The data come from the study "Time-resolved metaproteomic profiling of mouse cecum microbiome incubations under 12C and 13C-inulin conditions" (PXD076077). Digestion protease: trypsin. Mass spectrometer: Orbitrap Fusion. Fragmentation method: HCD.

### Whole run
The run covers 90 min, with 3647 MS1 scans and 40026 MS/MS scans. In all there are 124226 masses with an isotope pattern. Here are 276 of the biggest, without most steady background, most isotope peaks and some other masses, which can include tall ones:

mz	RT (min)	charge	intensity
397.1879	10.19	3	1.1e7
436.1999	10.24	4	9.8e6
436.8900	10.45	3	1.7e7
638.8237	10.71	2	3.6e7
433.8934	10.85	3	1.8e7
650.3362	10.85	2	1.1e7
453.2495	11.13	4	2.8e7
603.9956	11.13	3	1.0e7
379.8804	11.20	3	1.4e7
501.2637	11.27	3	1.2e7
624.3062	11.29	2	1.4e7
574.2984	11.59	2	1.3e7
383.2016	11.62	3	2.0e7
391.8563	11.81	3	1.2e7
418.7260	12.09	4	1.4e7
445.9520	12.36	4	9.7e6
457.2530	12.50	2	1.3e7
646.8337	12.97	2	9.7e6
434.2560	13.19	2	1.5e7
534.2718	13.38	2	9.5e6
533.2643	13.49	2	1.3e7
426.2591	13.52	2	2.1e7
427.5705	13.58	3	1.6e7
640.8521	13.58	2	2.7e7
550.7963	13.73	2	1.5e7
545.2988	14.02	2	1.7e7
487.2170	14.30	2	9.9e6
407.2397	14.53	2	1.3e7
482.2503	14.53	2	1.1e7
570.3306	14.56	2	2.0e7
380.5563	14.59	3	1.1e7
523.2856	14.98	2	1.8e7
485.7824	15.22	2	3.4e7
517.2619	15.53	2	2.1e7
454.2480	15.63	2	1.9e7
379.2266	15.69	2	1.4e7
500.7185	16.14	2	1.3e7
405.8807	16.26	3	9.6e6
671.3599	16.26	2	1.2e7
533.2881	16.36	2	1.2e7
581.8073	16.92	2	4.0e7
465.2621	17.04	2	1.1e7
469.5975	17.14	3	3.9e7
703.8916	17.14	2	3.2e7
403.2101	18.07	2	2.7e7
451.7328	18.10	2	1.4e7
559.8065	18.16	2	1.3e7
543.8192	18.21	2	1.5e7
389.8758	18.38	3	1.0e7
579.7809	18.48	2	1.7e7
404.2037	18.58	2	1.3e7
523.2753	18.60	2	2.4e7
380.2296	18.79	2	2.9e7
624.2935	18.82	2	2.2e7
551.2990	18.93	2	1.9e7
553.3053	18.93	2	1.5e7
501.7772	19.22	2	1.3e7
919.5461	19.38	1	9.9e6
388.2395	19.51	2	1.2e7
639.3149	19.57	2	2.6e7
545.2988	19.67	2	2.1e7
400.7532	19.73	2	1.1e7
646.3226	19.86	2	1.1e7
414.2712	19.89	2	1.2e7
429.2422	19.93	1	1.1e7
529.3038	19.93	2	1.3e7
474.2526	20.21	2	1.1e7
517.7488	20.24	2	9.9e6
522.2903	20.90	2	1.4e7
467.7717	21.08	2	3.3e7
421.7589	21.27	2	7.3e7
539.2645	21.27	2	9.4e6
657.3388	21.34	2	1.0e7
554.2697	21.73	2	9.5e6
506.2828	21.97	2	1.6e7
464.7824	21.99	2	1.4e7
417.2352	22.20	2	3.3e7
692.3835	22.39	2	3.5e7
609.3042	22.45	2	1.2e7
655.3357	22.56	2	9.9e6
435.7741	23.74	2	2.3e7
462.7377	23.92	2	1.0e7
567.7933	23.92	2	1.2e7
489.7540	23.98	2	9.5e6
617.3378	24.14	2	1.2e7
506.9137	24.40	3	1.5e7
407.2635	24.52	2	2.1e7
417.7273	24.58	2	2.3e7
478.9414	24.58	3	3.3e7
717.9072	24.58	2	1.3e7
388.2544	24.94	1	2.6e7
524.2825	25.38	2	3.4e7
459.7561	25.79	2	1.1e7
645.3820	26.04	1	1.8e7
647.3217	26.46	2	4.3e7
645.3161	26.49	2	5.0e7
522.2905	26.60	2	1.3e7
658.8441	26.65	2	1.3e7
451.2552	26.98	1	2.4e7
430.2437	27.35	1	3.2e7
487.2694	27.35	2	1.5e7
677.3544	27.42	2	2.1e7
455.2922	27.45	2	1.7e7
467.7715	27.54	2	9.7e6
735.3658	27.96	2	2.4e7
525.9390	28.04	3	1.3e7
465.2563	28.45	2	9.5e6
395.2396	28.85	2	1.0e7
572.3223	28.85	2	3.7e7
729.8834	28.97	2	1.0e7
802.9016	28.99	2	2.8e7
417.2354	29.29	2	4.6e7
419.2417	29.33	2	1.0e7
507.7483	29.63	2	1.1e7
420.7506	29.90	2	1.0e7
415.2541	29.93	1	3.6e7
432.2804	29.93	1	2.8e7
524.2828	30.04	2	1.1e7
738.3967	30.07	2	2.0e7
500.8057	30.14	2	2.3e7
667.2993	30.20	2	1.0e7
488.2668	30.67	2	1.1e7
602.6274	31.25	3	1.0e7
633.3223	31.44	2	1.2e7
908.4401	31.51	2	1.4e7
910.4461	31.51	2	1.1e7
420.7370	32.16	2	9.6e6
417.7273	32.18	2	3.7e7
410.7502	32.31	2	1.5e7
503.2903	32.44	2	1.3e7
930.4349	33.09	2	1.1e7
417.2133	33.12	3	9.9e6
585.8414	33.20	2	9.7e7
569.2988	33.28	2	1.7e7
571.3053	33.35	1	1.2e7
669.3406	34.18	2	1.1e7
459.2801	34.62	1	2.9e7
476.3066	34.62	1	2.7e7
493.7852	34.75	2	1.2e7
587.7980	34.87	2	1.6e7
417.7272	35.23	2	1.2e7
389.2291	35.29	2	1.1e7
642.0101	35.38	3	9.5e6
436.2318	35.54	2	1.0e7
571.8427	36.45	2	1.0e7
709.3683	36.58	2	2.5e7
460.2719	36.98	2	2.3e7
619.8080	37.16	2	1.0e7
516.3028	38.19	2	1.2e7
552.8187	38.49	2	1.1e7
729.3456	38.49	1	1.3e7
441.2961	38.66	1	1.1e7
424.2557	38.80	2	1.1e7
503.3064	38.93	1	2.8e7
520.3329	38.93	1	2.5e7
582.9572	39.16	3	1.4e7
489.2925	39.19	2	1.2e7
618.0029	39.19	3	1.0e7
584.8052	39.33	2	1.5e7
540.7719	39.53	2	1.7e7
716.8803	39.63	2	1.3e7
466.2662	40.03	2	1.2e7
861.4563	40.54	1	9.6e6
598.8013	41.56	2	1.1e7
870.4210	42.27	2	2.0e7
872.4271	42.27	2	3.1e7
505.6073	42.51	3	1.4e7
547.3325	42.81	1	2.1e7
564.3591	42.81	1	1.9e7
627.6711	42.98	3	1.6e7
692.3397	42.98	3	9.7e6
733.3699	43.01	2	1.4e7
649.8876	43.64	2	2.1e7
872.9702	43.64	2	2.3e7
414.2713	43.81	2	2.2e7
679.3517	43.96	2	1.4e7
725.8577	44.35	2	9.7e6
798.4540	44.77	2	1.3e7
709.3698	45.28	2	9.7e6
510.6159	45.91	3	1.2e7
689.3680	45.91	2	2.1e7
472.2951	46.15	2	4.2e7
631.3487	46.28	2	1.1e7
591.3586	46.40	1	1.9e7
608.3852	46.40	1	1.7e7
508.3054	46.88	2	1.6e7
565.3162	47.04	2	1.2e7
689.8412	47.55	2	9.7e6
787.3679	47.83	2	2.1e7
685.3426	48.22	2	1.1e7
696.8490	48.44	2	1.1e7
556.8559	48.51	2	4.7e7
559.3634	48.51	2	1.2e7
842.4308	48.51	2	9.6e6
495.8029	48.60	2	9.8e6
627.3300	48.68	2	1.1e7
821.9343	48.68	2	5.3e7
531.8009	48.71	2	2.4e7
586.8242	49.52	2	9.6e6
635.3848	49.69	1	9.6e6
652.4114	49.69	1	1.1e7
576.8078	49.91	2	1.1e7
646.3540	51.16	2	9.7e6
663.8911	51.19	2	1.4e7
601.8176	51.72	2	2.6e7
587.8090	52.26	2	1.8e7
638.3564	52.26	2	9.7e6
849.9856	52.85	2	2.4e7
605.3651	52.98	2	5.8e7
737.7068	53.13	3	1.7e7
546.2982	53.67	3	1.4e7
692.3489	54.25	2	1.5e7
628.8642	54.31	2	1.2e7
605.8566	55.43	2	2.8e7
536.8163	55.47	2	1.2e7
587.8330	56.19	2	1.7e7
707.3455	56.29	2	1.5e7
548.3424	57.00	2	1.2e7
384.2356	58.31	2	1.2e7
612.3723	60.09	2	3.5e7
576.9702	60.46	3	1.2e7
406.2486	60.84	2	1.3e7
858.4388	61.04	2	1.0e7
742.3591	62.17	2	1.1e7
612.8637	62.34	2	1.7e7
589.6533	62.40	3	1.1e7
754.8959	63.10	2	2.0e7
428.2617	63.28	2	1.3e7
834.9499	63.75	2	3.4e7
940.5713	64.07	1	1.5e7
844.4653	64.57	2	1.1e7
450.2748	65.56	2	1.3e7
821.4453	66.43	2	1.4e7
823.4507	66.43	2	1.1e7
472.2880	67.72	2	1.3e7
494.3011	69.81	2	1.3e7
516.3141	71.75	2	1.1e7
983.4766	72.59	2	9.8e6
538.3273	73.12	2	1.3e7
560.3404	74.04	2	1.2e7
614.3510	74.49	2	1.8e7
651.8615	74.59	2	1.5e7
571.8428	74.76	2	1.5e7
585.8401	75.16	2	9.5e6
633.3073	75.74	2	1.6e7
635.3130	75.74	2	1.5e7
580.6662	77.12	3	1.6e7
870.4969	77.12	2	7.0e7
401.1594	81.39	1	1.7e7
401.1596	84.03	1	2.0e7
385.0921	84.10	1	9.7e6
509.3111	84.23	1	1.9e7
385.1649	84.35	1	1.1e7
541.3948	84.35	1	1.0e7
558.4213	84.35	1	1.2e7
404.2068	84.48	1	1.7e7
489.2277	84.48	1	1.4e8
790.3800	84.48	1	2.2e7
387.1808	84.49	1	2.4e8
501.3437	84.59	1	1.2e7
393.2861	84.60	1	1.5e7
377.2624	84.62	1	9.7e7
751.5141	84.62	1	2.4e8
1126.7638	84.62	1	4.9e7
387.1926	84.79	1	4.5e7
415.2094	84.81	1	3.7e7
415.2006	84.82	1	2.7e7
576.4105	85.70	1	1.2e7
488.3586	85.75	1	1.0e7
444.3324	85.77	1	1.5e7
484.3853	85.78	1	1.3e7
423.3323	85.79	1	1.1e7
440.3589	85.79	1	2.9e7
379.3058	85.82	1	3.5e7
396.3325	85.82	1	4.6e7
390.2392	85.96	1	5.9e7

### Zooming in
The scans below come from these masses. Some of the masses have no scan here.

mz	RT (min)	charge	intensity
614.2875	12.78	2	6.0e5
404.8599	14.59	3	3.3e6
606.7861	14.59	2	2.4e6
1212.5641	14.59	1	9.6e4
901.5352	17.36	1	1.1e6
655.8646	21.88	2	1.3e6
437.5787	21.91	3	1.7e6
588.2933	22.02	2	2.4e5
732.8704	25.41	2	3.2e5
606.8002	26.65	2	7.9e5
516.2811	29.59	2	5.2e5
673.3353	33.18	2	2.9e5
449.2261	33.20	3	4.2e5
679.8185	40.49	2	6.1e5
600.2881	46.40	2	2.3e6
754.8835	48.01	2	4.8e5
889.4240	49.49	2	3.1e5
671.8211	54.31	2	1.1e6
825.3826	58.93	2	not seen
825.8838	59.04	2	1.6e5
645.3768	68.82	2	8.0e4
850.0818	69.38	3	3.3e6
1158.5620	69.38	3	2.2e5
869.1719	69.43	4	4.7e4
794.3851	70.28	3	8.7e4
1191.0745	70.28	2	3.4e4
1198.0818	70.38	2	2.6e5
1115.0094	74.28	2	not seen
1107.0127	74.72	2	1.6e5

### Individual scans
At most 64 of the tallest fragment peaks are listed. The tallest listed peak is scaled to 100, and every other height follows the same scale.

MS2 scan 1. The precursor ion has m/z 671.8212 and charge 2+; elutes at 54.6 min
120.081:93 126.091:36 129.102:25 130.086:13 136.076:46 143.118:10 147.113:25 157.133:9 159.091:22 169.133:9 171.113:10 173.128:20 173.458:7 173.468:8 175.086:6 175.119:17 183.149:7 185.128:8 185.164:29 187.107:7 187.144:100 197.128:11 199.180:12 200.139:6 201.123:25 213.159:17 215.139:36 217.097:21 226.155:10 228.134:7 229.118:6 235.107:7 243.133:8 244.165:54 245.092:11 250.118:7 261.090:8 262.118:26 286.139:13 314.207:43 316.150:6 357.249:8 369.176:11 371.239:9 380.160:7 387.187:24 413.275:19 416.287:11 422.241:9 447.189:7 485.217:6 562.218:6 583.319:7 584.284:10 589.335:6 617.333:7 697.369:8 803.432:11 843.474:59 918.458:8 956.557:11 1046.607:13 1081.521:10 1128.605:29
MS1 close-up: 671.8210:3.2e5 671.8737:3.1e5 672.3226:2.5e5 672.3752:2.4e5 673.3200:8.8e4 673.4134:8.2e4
Identified fragments: {"147.113": "y1", "244.165": "y2", "357.249": "y3", "617.333": "y5", "803.432": "y7", "918.458": "y8", "1081.521": "y9", "262.118": "b2", "129.102": "y1-H2O", "130.086": "y1-NH3", "226.155": "y2-H2O", "245.092": "b2-NH3", "447.189": "int. SVME", "120.081": "imm F", "136.076": "imm Y"}
Call: FNYDSVMEIPK
Reliability: confident, 99%

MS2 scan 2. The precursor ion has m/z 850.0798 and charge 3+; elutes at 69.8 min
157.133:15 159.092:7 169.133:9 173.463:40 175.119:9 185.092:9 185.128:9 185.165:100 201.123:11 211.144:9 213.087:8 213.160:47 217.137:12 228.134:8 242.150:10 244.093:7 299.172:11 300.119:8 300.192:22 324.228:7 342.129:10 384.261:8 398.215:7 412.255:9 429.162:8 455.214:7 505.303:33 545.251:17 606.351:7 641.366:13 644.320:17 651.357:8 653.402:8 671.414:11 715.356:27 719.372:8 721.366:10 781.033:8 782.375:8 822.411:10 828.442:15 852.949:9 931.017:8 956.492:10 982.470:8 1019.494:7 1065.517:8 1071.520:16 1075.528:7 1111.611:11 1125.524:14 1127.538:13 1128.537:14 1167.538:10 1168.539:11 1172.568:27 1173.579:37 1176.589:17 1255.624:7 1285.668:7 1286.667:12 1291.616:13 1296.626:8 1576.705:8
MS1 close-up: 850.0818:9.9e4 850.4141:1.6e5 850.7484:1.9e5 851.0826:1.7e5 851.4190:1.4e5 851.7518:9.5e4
Identified fragments: {"398.215": "y3", "545.251": "y4", "644.320": "y5", "715.356": "y6", "828.442": "y7", "956.492": "y8", "1071.520": "y9", "1172.568": "y10", "1285.668": "y11", "213.160": "b2", "300.192": "b3", "651.357": "y6-CH4SO", "185.165": "a2", "300.119": "int. SPD", "342.129": "int. PDE", "412.255": "int. QLAV", "429.162": "int. SPDE", "455.214": "int. PDEL", "1173.579": "y10 13C", "1286.667": "y11 13C"}
Call: VISPDELDDEFITDQLAVM[Oxidation]NHK selected as M+3
Reliability: likely, 75%
Other contenders: VISPEELDDDFITDQLAVM[Oxidation]NHK selected as M+3 (unlikely, 25%)
Another sequence also explains some of the peaks.

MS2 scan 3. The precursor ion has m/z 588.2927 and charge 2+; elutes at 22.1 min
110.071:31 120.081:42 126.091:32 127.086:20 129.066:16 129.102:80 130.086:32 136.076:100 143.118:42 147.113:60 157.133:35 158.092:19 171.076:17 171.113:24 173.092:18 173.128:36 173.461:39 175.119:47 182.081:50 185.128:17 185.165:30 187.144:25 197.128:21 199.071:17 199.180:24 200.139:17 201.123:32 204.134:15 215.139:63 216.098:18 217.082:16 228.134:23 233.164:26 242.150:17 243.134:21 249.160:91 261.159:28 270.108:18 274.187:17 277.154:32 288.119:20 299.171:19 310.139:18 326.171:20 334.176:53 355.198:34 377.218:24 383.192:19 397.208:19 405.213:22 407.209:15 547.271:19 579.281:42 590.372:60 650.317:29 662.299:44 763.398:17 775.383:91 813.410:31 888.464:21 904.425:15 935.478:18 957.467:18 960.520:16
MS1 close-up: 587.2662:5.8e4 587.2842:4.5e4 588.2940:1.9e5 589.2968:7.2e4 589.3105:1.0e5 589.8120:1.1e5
Identified fragments: {"147.113": "y1", "547.271": "y5", "662.299": "y6", "775.383": "y7", "888.464": "y8", "217.082": "b2", "288.119": "b3", "129.102": "y1-H2O", "130.086": "y1-NH3", "199.071": "b2-H2O", "270.108": "b3-H2O", "383.192": "b4-H2O"}
Call: ESAILDAEAEK
Reliability: confident, 99%

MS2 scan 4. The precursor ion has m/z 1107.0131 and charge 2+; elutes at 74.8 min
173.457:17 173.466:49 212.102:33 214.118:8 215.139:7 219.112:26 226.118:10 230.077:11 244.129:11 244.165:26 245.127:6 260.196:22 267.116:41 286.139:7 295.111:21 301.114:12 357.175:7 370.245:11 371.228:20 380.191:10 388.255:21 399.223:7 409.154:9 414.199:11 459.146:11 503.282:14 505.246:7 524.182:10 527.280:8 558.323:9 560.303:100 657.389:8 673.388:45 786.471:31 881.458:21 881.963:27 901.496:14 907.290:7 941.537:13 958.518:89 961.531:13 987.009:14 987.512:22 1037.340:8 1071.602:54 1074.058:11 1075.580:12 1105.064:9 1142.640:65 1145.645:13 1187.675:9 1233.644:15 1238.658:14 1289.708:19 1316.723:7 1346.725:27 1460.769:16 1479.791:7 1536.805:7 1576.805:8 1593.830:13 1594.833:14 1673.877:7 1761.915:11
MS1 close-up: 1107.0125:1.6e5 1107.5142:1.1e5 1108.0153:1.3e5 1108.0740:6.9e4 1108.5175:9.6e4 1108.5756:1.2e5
Identified fragments: {"260.196": "y2", "388.255": "y3", "503.282": "y4", "560.303": "y5", "673.388": "y6", "786.471": "y7", "901.496": "y8", "958.518": "y9", "1071.602": "y10", "1142.640": "y11", "1289.708": "y12", "1346.725": "y13", "1460.769": "y14", "295.111": "b2", "409.154": "b3", "524.182": "b4", "370.245": "y3-H2O", "371.228": "y3-NH3", "907.290": "b8-NH3", "267.116": "a2", "219.112": "int. FA", "230.077": "int. ND", "286.139": "int. LGD", "301.114": "int. GDQ", "357.175": "int. DQL", "399.223": "int. LGDI", "414.199": "int. IGDQ", "459.146": "int. NDND"}
Call: YMNDNDNGFALGDIIGDQLK
Reliability: confident, 99%

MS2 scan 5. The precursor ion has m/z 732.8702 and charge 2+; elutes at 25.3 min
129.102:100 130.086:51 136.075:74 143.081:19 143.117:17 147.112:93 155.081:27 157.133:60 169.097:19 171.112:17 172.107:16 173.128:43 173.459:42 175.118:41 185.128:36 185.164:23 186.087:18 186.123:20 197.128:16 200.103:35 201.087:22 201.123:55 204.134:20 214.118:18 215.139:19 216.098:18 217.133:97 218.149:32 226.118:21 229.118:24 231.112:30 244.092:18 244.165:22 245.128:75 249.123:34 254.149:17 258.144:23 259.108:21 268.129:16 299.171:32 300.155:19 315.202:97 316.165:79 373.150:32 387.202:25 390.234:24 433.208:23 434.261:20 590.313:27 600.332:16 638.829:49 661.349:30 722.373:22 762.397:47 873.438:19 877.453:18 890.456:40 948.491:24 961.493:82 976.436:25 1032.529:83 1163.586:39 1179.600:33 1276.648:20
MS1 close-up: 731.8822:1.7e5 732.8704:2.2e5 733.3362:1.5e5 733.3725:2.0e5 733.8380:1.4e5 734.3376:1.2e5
Identified fragments: {"147.112": "y1", "218.149": "y2", "390.234": "y4", "590.313": "y6", "661.349": "y7", "762.397": "y8", "890.456": "y9", "961.493": "y10", "1032.529": "y11", "1179.600": "y12", "1276.648": "y13", "638.829": "y13(2+)", "433.208": "b4", "129.102": "y1-H2O", "130.086": "y1-NH3", "201.123": "y2-NH3", "268.129": "b3-H2O", "258.144": "a3", "316.165": "int. PFA", "387.202": "int. PFAA"}
Call: STPFAAQTAAETAAK
Reliability: confident, 99%

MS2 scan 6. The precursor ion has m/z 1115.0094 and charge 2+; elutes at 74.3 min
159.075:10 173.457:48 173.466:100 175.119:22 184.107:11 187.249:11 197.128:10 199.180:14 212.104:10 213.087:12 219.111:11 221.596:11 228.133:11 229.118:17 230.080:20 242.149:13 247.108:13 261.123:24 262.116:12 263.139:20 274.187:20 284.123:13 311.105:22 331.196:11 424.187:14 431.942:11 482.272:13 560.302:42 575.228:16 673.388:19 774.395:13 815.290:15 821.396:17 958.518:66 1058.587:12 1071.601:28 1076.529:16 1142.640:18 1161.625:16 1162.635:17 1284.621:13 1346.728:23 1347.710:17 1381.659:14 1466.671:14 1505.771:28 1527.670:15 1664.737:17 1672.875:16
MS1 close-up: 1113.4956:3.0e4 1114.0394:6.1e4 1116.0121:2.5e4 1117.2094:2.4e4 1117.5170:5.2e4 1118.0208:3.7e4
Against scan 4, this peptide measures about 15.99 Da heavier. Shared peaks include scan 4's y5, y6, y9, y10, y11 and y13. Moved by the same mass: that scan's b2 to 311.105.
Identified fragments: {"560.302": "y5", "673.388": "y6", "958.518": "y9", "1071.601": "y10", "1142.640": "y11", "1346.728": "y13", "311.105": "b2", "247.108": "b2-CH4SO", "242.149": "int. ALG"}
Call: YM[Oxidation]NDNDNGFALGDIIGDQLK
Reliability: probable, 90%

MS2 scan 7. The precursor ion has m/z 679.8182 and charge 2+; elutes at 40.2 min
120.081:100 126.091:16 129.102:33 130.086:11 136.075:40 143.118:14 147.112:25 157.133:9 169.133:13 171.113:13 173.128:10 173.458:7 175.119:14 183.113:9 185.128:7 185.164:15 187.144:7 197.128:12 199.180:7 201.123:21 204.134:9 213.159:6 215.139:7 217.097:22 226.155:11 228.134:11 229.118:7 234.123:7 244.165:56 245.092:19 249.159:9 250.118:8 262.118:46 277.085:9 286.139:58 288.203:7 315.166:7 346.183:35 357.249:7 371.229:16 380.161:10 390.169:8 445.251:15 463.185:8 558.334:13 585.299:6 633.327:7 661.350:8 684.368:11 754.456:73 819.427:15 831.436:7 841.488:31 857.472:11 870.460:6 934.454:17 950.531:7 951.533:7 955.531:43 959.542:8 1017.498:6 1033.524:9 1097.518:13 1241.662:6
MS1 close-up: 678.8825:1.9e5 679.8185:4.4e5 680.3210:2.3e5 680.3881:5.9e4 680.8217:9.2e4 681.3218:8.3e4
Relative to scan 1, this peptide measures about 15.99 Da heavier. Recurring here: that scan's b2, y1, y2 and y3. Moved by the same mass: that scan's y5 to 633.327, y7 to 819.427, y8 to 934.454, y9 to 1097.518.
Identified fragments: {"147.112": "y1", "244.165": "y2", "357.249": "y3", "633.327": "y5", "819.427": "y7", "934.454": "y8", "1097.518": "y9", "262.118": "b2", "129.102": "y1-H2O", "130.086": "y1-NH3", "226.155": "y2-H2O", "870.460": "y8-CH4SO", "1033.524": "y9-CH4SO", "245.092": "b2-NH3", "234.123": "a2", "390.169": "int. M[Oxidation]EI", "463.185": "int. SVM[Oxidation]E", "120.081": "imm F", "136.075": "imm Y"}
Call: FNYDSVM[Oxidation]EIPK
Reliability: confident, 99%

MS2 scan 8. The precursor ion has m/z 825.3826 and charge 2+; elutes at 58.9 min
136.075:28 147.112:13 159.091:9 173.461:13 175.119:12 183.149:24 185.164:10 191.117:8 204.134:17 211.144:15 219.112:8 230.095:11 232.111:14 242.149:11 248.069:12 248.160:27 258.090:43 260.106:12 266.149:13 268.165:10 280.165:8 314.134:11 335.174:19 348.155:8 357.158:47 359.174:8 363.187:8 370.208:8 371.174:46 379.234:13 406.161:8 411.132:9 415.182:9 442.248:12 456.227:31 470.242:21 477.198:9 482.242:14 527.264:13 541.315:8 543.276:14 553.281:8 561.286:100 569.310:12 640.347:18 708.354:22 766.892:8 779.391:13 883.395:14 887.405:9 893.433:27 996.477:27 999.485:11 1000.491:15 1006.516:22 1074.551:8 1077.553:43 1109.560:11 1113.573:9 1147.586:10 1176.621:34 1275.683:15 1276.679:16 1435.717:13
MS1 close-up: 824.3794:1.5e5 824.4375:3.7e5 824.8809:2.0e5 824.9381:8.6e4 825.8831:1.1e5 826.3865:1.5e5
Identified fragments: {"147.112": "y1", "204.134": "y2", "335.174": "y3", "482.242": "y4", "553.281": "y5", "883.395": "y8", "996.477": "y9", "1109.560": "y10", "136.075": "imm Y"}
Call: GASC[Carbamidomethyl]YILNTDAFMGK selected as M+2
Reliability: probable, 90%

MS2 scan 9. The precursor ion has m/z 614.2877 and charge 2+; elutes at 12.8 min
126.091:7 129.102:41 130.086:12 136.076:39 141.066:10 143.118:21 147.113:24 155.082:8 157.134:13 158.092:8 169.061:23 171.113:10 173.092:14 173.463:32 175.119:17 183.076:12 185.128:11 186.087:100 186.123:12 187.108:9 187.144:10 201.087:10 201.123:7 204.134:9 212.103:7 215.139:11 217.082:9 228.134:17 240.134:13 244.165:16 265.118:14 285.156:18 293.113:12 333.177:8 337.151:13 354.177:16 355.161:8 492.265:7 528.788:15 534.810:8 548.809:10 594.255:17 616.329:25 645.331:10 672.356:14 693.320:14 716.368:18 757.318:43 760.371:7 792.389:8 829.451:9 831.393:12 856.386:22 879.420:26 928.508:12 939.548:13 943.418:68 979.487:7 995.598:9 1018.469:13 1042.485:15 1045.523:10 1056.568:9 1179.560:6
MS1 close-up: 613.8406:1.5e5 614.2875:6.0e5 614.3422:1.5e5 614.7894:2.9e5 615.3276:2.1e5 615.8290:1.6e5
Identified fragments: {"147.113": "y1", "204.134": "y2", "333.177": "y3", "594.255": "y5", "757.318": "y6", "856.386": "y7", "943.418": "y8", "1042.485": "y9", "186.087": "b2", "285.156": "b3", "129.102": "y1-H2O", "130.086": "y1-NH3", "186.123": "y2-H2O", "187.108": "y2-NH3", "693.320": "y6-CH4SO", "792.389": "y7-CH4SO", "879.420": "y8-CH4SO", "169.061": "b2-NH3", "354.177": "b4-H2O", "355.161": "b4-NH3", "831.393": "b8-CH4SO", "158.092": "a2", "136.076": "imm Y"}
Call: ANVSVYNM[Oxidation]EGK
Reliability: confident, 99%

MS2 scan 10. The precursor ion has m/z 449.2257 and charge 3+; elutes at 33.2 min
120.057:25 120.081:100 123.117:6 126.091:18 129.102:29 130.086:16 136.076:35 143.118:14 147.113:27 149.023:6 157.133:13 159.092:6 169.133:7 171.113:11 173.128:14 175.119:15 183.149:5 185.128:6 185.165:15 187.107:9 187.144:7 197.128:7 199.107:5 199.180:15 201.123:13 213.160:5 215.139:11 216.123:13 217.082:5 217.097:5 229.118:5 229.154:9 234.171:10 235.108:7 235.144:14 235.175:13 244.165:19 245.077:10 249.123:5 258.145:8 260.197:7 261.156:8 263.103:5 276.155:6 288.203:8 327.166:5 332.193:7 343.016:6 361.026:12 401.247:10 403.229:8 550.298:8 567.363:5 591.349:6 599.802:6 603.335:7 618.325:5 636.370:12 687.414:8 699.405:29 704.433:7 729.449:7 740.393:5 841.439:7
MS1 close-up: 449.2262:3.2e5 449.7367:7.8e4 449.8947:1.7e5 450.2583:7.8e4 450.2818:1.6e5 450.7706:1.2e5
Identified fragments: {"147.113": "y1", "276.155": "y2", "603.335": "y5", "740.393": "y6", "841.439": "y7", "599.802": "y10(2+)", "263.103": "b2", "129.102": "y1-H2O", "130.086": "y1-NH3", "258.145": "y2-H2O", "235.108": "a2", "120.081": "imm F"}
Call: FDELTHDLVEK
Reliability: confident, 99%

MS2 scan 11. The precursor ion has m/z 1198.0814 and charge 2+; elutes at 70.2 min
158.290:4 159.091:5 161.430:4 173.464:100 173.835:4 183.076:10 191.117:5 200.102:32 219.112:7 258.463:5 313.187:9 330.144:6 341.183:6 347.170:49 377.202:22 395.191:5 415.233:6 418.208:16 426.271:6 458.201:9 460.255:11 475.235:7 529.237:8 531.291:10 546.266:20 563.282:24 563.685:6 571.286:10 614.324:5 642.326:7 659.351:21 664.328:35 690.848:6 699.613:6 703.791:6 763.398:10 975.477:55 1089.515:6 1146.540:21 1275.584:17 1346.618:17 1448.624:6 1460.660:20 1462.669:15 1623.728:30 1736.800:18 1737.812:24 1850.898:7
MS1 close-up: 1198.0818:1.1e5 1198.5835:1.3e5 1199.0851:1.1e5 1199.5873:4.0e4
Identified fragments: no assignments
Call: unassigned

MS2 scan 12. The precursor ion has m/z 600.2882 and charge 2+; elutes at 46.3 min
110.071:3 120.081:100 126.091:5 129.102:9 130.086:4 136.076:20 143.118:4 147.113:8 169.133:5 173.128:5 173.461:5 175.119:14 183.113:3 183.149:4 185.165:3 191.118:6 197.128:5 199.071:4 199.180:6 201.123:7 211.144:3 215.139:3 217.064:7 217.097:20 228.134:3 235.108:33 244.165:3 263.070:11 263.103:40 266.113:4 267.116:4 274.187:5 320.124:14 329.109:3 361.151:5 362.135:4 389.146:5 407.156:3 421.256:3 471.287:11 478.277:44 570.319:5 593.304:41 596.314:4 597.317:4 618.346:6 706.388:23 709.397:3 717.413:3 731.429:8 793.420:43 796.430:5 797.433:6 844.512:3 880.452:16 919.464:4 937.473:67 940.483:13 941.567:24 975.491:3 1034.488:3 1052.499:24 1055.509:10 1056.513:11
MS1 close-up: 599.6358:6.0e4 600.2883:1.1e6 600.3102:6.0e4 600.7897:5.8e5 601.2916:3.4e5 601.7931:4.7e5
Identified fragments: {"175.119": "y1", "274.187": "y2", "421.256": "y3", "478.277": "y4", "593.304": "y5", "706.388": "y6", "793.420": "y7", "880.452": "y8", "937.473": "y9", "1052.499": "y10", "263.103": "b2", "320.124": "b3", "407.156": "b4", "919.464": "y9-H2O", "1034.488": "y10-H2O", "389.146": "b4-H2O", "235.108": "a2", "173.128": "int. SI-CO", "183.113": "int. SI-H2O", "201.123": "int. SI", "120.081": "imm F"}
Call: FDGSSIDGFVR
Reliability: confident, 99%

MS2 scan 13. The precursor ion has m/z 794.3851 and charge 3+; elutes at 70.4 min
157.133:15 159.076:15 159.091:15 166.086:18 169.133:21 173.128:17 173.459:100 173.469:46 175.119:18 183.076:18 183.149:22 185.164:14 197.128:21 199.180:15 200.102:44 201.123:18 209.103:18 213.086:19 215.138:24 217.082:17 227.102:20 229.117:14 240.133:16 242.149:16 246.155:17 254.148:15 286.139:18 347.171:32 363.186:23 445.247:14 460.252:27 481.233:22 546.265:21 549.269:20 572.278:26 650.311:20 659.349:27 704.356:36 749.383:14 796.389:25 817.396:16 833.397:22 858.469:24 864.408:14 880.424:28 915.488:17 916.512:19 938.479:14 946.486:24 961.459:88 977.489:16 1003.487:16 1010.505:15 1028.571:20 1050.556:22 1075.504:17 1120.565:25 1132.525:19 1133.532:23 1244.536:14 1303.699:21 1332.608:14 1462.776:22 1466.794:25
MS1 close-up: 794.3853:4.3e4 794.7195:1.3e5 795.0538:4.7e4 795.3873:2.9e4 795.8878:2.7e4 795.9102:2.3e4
Identified fragments: {"363.186": "y3", "549.269": "y4", "650.311": "y5", "749.383": "y6", "864.408": "y7", "961.459": "y8", "481.233": "y8(2+)", "1075.504": "y9", "1132.525": "y10", "1332.608": "y12", "200.102": "b2", "347.171": "b3", "546.265": "b5", "659.349": "b6", "1120.565": "b10", "1244.536": "y11-NH3", "183.076": "b2-NH3", "460.252": "int. FAQI", "159.091": "imm W", "1133.532": "y10 13C"}
Call: AQFAQILYNAEGNPDVTWTDK
Reliability: confident, 99%

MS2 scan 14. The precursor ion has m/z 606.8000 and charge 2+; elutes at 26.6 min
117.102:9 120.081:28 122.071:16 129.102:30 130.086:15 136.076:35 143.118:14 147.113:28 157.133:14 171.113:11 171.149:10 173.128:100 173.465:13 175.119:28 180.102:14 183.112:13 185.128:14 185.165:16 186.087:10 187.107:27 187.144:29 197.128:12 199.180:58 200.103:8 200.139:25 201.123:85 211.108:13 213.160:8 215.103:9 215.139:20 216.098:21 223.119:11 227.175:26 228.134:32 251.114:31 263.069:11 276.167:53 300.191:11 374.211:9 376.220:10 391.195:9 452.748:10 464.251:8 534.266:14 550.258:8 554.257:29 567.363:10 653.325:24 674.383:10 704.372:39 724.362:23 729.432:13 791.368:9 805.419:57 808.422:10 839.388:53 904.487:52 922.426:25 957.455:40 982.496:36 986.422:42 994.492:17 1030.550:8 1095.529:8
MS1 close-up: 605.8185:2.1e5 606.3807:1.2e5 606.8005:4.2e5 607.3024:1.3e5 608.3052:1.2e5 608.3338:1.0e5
Identified fragments: {"175.119": "y1", "276.167": "y2", "391.195": "y3", "554.257": "y4", "653.325": "y5", "724.362": "y6", "839.388": "y7", "986.422": "y8", "550.258": "y9(2+)", "227.175": "b2", "374.211": "b3", "922.426": "y8-CH4SO", "199.180": "a2", "136.076": "imm Y"}
Call: ILM[Oxidation]DAVYDTR
Reliability: confident, 99%

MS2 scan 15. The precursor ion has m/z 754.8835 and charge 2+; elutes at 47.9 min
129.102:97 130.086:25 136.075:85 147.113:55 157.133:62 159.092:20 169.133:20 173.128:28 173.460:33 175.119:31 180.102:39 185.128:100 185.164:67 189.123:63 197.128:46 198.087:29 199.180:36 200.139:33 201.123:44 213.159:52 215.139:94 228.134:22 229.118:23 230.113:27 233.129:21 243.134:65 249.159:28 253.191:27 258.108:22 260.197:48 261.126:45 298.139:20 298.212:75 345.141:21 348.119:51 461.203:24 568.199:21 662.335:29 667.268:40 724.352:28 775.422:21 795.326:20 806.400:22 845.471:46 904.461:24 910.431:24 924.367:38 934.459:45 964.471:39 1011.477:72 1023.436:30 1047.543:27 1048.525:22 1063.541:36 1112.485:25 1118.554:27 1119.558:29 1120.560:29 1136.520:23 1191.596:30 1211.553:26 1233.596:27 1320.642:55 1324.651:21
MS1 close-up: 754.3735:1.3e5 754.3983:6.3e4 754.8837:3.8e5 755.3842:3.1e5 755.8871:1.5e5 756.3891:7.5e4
Identified fragments: {"189.123": "y2", "1112.485": "y11", "1211.553": "y12", "185.128": "b2", "298.212": "b3", "964.471": "b9", "1063.541": "b10", "1120.560": "b11", "1191.596": "b12", "1320.642": "b13", "157.133": "a2", "228.134": "int. VGA", "258.108": "int. GAE"}
Call: LAIVGDEHEVGAELG
Reliability: likely, 70%
Other contenders: LALVGDEHEVGAELG (unlikely, 25%)
The I/L forms fit the peaks equally well.

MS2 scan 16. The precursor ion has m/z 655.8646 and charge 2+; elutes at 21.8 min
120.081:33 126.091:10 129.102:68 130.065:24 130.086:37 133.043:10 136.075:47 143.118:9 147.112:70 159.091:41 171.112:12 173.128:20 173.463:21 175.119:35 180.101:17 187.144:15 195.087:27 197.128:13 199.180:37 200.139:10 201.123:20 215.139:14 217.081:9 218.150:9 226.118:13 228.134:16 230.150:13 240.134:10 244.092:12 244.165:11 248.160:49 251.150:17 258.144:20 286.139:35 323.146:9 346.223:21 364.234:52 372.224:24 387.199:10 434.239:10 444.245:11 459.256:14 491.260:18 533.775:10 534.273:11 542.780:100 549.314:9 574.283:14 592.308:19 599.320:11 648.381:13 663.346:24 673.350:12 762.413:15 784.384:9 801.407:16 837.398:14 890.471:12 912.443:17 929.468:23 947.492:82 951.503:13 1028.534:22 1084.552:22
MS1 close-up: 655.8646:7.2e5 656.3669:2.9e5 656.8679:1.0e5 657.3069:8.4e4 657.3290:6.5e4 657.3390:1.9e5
Identified fragments: {"147.112": "y1", "248.160": "y2", "434.239": "y3", "491.260": "y4", "592.308": "y5", "663.346": "y6", "762.413": "y7", "890.471": "y8", "947.492": "y9", "1084.552": "y10", "542.780": "y10(2+)", "599.320": "y11(2+)", "364.234": "b3", "549.314": "b5", "648.381": "b6", "129.102": "y1-H2O", "130.086": "y1-NH3", "230.150": "y2-H2O", "533.775": "y10-H2O(2+)", "346.223": "b3-H2O", "199.180": "a2", "143.118": "int. VA-CO", "171.112": "int. VA", "195.087": "int. HG", "200.139": "int. QV-CO", "228.134": "int. QV", "251.150": "int. LH", "323.146": "int. HGQ", "159.091": "imm W", "534.273": "y10-H2O(2+) 13C"}
Call: LLHGQVATGWTK
Reliability: confident, 99%

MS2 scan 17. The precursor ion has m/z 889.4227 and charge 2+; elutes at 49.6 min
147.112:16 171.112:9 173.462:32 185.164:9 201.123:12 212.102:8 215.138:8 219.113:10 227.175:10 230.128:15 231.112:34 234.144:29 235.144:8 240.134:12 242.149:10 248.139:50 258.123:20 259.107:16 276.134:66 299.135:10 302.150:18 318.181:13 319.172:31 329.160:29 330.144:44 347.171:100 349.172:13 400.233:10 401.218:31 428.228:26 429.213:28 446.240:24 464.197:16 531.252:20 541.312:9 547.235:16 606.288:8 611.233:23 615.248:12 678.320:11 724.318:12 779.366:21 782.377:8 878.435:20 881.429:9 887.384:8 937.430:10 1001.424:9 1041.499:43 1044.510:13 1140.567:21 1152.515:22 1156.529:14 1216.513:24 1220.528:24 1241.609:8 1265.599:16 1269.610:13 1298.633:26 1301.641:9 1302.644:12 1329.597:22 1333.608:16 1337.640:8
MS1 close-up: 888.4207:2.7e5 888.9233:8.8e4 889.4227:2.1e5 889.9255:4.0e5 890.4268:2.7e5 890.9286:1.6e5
Identified fragments: {"319.172": "y3", "531.252": "y5", "678.320": "y6", "779.366": "y7", "878.435": "y8", "1041.499": "y9", "1140.567": "y10", "1241.609": "y11", "1298.633": "y12", "212.102": "b3-H2O", "299.135": "b4-H2O"}
Call: AGTSYGTVYVTFPDGSR
Reliability: confident, 99%
Looks chimeric with: QFAVLSQNYIM[Oxidation]DDSK, 2+, precursor 887.92. Ions: y1 147.112, y2 234.144, b2 276.134, b3 347.171, y3 349.172, b4 446.240, y4 464.197, y5 611.233, y6 724.318, y7 887.384, y8 1001.424, y10 1216.513, y11 1329.597

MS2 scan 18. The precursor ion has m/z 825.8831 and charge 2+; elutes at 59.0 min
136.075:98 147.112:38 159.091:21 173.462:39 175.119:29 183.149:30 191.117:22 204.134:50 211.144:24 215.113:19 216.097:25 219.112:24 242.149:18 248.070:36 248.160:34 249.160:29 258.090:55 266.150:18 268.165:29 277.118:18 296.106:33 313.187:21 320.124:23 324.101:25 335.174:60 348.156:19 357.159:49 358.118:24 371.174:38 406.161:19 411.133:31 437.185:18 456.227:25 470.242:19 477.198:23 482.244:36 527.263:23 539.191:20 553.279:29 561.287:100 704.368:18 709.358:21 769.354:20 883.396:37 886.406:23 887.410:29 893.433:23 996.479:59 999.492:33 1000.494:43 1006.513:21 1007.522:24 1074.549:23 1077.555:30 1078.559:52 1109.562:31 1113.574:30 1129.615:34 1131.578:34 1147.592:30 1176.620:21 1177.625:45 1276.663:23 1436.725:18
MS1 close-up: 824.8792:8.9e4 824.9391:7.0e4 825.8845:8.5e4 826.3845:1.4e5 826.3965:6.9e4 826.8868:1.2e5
Identified fragments: {"147.112": "y1", "204.134": "y2", "335.174": "y3", "482.244": "y4", "553.279": "y5", "769.354": "y7", "883.396": "y8", "996.479": "y9", "1109.562": "y10", "216.097": "b3", "539.191": "b5", "358.118": "b4-H2O", "411.133": "int. SC[Carbamidomethyl]Y", "437.185": "int. C[Carbamidomethyl]YI", "136.075": "imm Y"}
Call: GASC[Carbamidomethyl]YILNTDAFMGK selected as M+3
Reliability: confident, 99%

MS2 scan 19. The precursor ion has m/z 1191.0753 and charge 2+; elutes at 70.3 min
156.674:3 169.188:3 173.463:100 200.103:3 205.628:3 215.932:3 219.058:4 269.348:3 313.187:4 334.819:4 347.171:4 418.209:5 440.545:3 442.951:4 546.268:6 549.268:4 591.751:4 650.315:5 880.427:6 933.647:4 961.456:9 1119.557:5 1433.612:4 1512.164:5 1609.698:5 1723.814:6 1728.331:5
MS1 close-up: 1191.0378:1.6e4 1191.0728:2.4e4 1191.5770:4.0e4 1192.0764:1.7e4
Same neutral mass as scan 13, at another charge and at about the same time. Recurring here: that scan's b2, b3, b5, y4, y5 and y8.
Identified fragments: {"549.268": "y4", "650.315": "y5", "961.456": "y8", "1609.698": "y14", "200.103": "b2", "347.171": "b3", "418.209": "b4", "546.268": "b5"}
Call: AQFAQILYNAEGNPDVTWTDK
Reliability: probable, 90%

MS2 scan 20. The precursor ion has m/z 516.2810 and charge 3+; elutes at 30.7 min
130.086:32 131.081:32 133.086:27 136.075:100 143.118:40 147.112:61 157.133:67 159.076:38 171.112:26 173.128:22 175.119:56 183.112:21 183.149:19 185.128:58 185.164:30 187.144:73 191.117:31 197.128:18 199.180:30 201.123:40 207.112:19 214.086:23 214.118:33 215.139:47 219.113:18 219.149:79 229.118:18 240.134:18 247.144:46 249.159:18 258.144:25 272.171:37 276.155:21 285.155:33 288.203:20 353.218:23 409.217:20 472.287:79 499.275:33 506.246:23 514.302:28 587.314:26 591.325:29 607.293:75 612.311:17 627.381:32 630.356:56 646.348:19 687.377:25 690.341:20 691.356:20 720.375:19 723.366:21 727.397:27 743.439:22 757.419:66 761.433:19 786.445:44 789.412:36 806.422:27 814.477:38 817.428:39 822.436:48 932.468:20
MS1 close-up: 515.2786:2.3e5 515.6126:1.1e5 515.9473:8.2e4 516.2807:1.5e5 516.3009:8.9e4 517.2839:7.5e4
Identified fragments: {"147.112": "y1", "276.155": "y2", "506.246": "y4", "607.293": "y5", "720.375": "y6", "817.428": "y7", "409.217": "y7(2+)", "727.397": "b6", "130.086": "y1-NH3", "258.144": "y2-H2O", "353.218": "b3-H2O"}
Call: LKEIQDPLTTEEK selected as M+3
Reliability: confident, 99%

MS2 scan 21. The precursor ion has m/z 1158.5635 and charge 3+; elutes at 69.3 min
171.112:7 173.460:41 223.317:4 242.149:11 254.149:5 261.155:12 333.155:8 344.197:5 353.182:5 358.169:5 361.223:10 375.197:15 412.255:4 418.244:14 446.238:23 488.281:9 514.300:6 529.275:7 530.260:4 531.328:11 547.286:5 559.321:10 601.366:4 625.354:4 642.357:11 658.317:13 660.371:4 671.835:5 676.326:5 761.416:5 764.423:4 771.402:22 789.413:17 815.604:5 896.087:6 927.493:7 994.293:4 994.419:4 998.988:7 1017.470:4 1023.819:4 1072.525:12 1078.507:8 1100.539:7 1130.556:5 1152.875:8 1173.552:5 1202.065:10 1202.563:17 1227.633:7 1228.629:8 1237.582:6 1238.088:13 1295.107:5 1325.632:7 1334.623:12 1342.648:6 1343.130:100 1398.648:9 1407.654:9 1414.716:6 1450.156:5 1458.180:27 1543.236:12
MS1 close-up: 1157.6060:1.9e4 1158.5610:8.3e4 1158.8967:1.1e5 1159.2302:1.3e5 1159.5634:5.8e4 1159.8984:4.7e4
Identified fragments: {"261.155": "y3", "375.197": "y4", "488.281": "y5", "601.366": "y6", "764.423": "y7", "927.493": "y8", "1227.633": "y11", "1342.648": "y12", "671.835": "y12(2+)", "1072.525": "y21(2+)", "1173.552": "y23(2+)", "1202.065": "y24(2+)", "1237.582": "y25(2+)", "1343.130": "y27(2+)", "1407.654": "y28(2+)", "1458.180": "y29(2+)", "1543.236": "y31(2+)", "171.112": "b2", "242.149": "b3", "446.238": "b5", "559.321": "b6", "660.371": "b7", "789.413": "b8", "358.169": "y4-NH3", "1325.632": "y12-NH3", "1334.623": "y27-NH3(2+)", "1398.648": "y28-H2O(2+)", "642.357": "b7-H2O", "771.402": "b8-H2O", "418.244": "a5", "531.328": "a6", "761.416": "a8", "1152.875": "parent-NH3(3+)", "333.155": "int. GAFG", "1202.563": "y24(2+) 13C", "1228.629": "y11 13C", "1238.088": "y25(2+) 13C"}
Call: IGAFGLTEPNAGSDAGGTETTALDKGDYYLLNGGK
Reliability: confident, 99%

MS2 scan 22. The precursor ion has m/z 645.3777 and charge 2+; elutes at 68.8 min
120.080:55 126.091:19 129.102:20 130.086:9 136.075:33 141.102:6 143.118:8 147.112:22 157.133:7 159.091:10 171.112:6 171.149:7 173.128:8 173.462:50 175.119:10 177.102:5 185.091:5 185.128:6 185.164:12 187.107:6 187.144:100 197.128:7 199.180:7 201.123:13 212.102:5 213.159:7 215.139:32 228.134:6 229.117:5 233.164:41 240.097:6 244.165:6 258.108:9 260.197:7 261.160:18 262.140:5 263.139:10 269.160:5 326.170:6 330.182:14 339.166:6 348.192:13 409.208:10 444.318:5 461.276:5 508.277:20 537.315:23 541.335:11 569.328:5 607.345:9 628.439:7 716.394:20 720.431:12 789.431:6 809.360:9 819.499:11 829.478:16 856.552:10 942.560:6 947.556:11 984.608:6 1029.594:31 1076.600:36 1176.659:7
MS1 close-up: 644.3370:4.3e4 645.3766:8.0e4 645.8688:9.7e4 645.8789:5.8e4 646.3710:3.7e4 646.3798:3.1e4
Identified fragments: {"147.112": "y1", "716.394": "y7", "829.478": "y8", "942.560": "y9", "1029.594": "y10", "1176.659": "y11", "261.160": "b2", "348.192": "b3", "461.276": "b4", "129.102": "y1-H2O", "130.086": "y1-NH3", "330.182": "b3-H2O", "233.164": "a2", "120.080": "imm F"}
Call: IFSLLANVADVK
Reliability: possible, 50%
Other contenders: LFSLLANVADVK (possible, 50%)
The I/L forms fit the peaks equally well.

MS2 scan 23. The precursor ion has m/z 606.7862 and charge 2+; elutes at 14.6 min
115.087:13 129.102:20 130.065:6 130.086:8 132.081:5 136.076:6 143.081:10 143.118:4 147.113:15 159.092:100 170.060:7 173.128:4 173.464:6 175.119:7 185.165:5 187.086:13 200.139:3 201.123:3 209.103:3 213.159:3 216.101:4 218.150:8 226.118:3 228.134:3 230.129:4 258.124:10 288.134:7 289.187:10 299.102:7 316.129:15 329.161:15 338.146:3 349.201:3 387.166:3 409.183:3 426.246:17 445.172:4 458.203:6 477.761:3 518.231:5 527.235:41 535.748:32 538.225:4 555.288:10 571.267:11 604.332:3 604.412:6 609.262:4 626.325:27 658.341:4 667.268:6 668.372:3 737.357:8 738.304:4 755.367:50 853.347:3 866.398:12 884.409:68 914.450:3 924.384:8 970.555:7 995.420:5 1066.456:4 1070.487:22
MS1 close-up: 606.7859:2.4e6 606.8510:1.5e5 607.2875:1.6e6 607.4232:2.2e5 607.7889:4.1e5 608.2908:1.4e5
Identified fragments: {"147.113": "y1", "218.150": "y2", "289.187": "y3", "426.246": "y4", "555.288": "y5", "626.325": "y6", "755.367": "y7", "884.409": "y8", "1070.487": "y9", "535.748": "y9(2+)", "571.267": "y10(2+)", "143.081": "b2", "329.161": "b3", "458.203": "b4", "924.384": "b8", "995.420": "b9", "1066.456": "b10", "129.102": "y1-H2O", "130.086": "y1-NH3", "200.139": "y2-H2O", "201.123": "y2-NH3", "737.357": "y7-H2O", "866.398": "y8-H2O", "527.235": "y9-NH3(2+)", "115.087": "a2", "209.103": "int. HA", "230.129": "int. AW-CO", "258.124": "int. AW", "288.134": "int. WE-CO", "316.129": "int. WE", "338.146": "int. AEH", "387.166": "int. AWE", "409.183": "int. AEHA", "445.172": "int. WEE", "159.092": "imm W"}
Call: AAWEEAEHAAK
Reliability: confident, 99%

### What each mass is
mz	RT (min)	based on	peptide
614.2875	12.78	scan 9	ANVSVYNM[Oxidation]EGK
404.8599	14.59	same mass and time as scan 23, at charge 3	AAWEEAEHAAK
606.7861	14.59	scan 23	AAWEEAEHAAK
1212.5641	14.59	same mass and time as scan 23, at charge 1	AAWEEAEHAAK
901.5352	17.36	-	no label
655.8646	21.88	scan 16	LLHGQVATGWTK
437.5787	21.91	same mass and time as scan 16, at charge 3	LLHGQVATGWTK
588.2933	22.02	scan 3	ESAILDAEAEK
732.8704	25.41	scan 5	STPFAAQTAAETAAK
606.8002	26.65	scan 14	ILM[Oxidation]DAVYDTR
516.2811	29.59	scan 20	LKEIQDPLTTEEK selected as M+3
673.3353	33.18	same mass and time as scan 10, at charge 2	FDELTHDLVEK
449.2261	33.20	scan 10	FDELTHDLVEK
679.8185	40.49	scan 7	FNYDSVM[Oxidation]EIPK
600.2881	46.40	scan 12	FDGSSIDGFVR
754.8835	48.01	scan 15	LAIVGDEHEVGAELG (I or L uncertain)
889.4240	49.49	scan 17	AGTSYGTVYVTFPDGSR
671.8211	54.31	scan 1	FNYDSVMEIPK
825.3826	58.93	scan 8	GASC[Carbamidomethyl]YILNTDAFMGK selected as M+2
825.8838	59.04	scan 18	GASC[Carbamidomethyl]YILNTDAFMGK selected as M+3
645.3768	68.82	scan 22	IFSLLANVADVK (I or L uncertain)
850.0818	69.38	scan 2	VISPDELDDEFITDQLAVM[Oxidation]NHK selected as M+3 (uncertain)
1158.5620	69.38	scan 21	IGAFGLTEPNAGSDAGGTETTALDKGDYYLLNGGK
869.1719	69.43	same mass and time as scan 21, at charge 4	IGAFGLTEPNAGSDAGGTETTALDKGDYYLLNGGK
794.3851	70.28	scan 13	AQFAQILYNAEGNPDVTWTDK
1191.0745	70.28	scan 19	AQFAQILYNAEGNPDVTWTDK
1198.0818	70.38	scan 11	no label
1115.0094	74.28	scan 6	YM[Oxidation]NDNDNGFALGDIIGDQLK
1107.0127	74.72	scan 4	YMNDNDNGFALGDIIGDQLK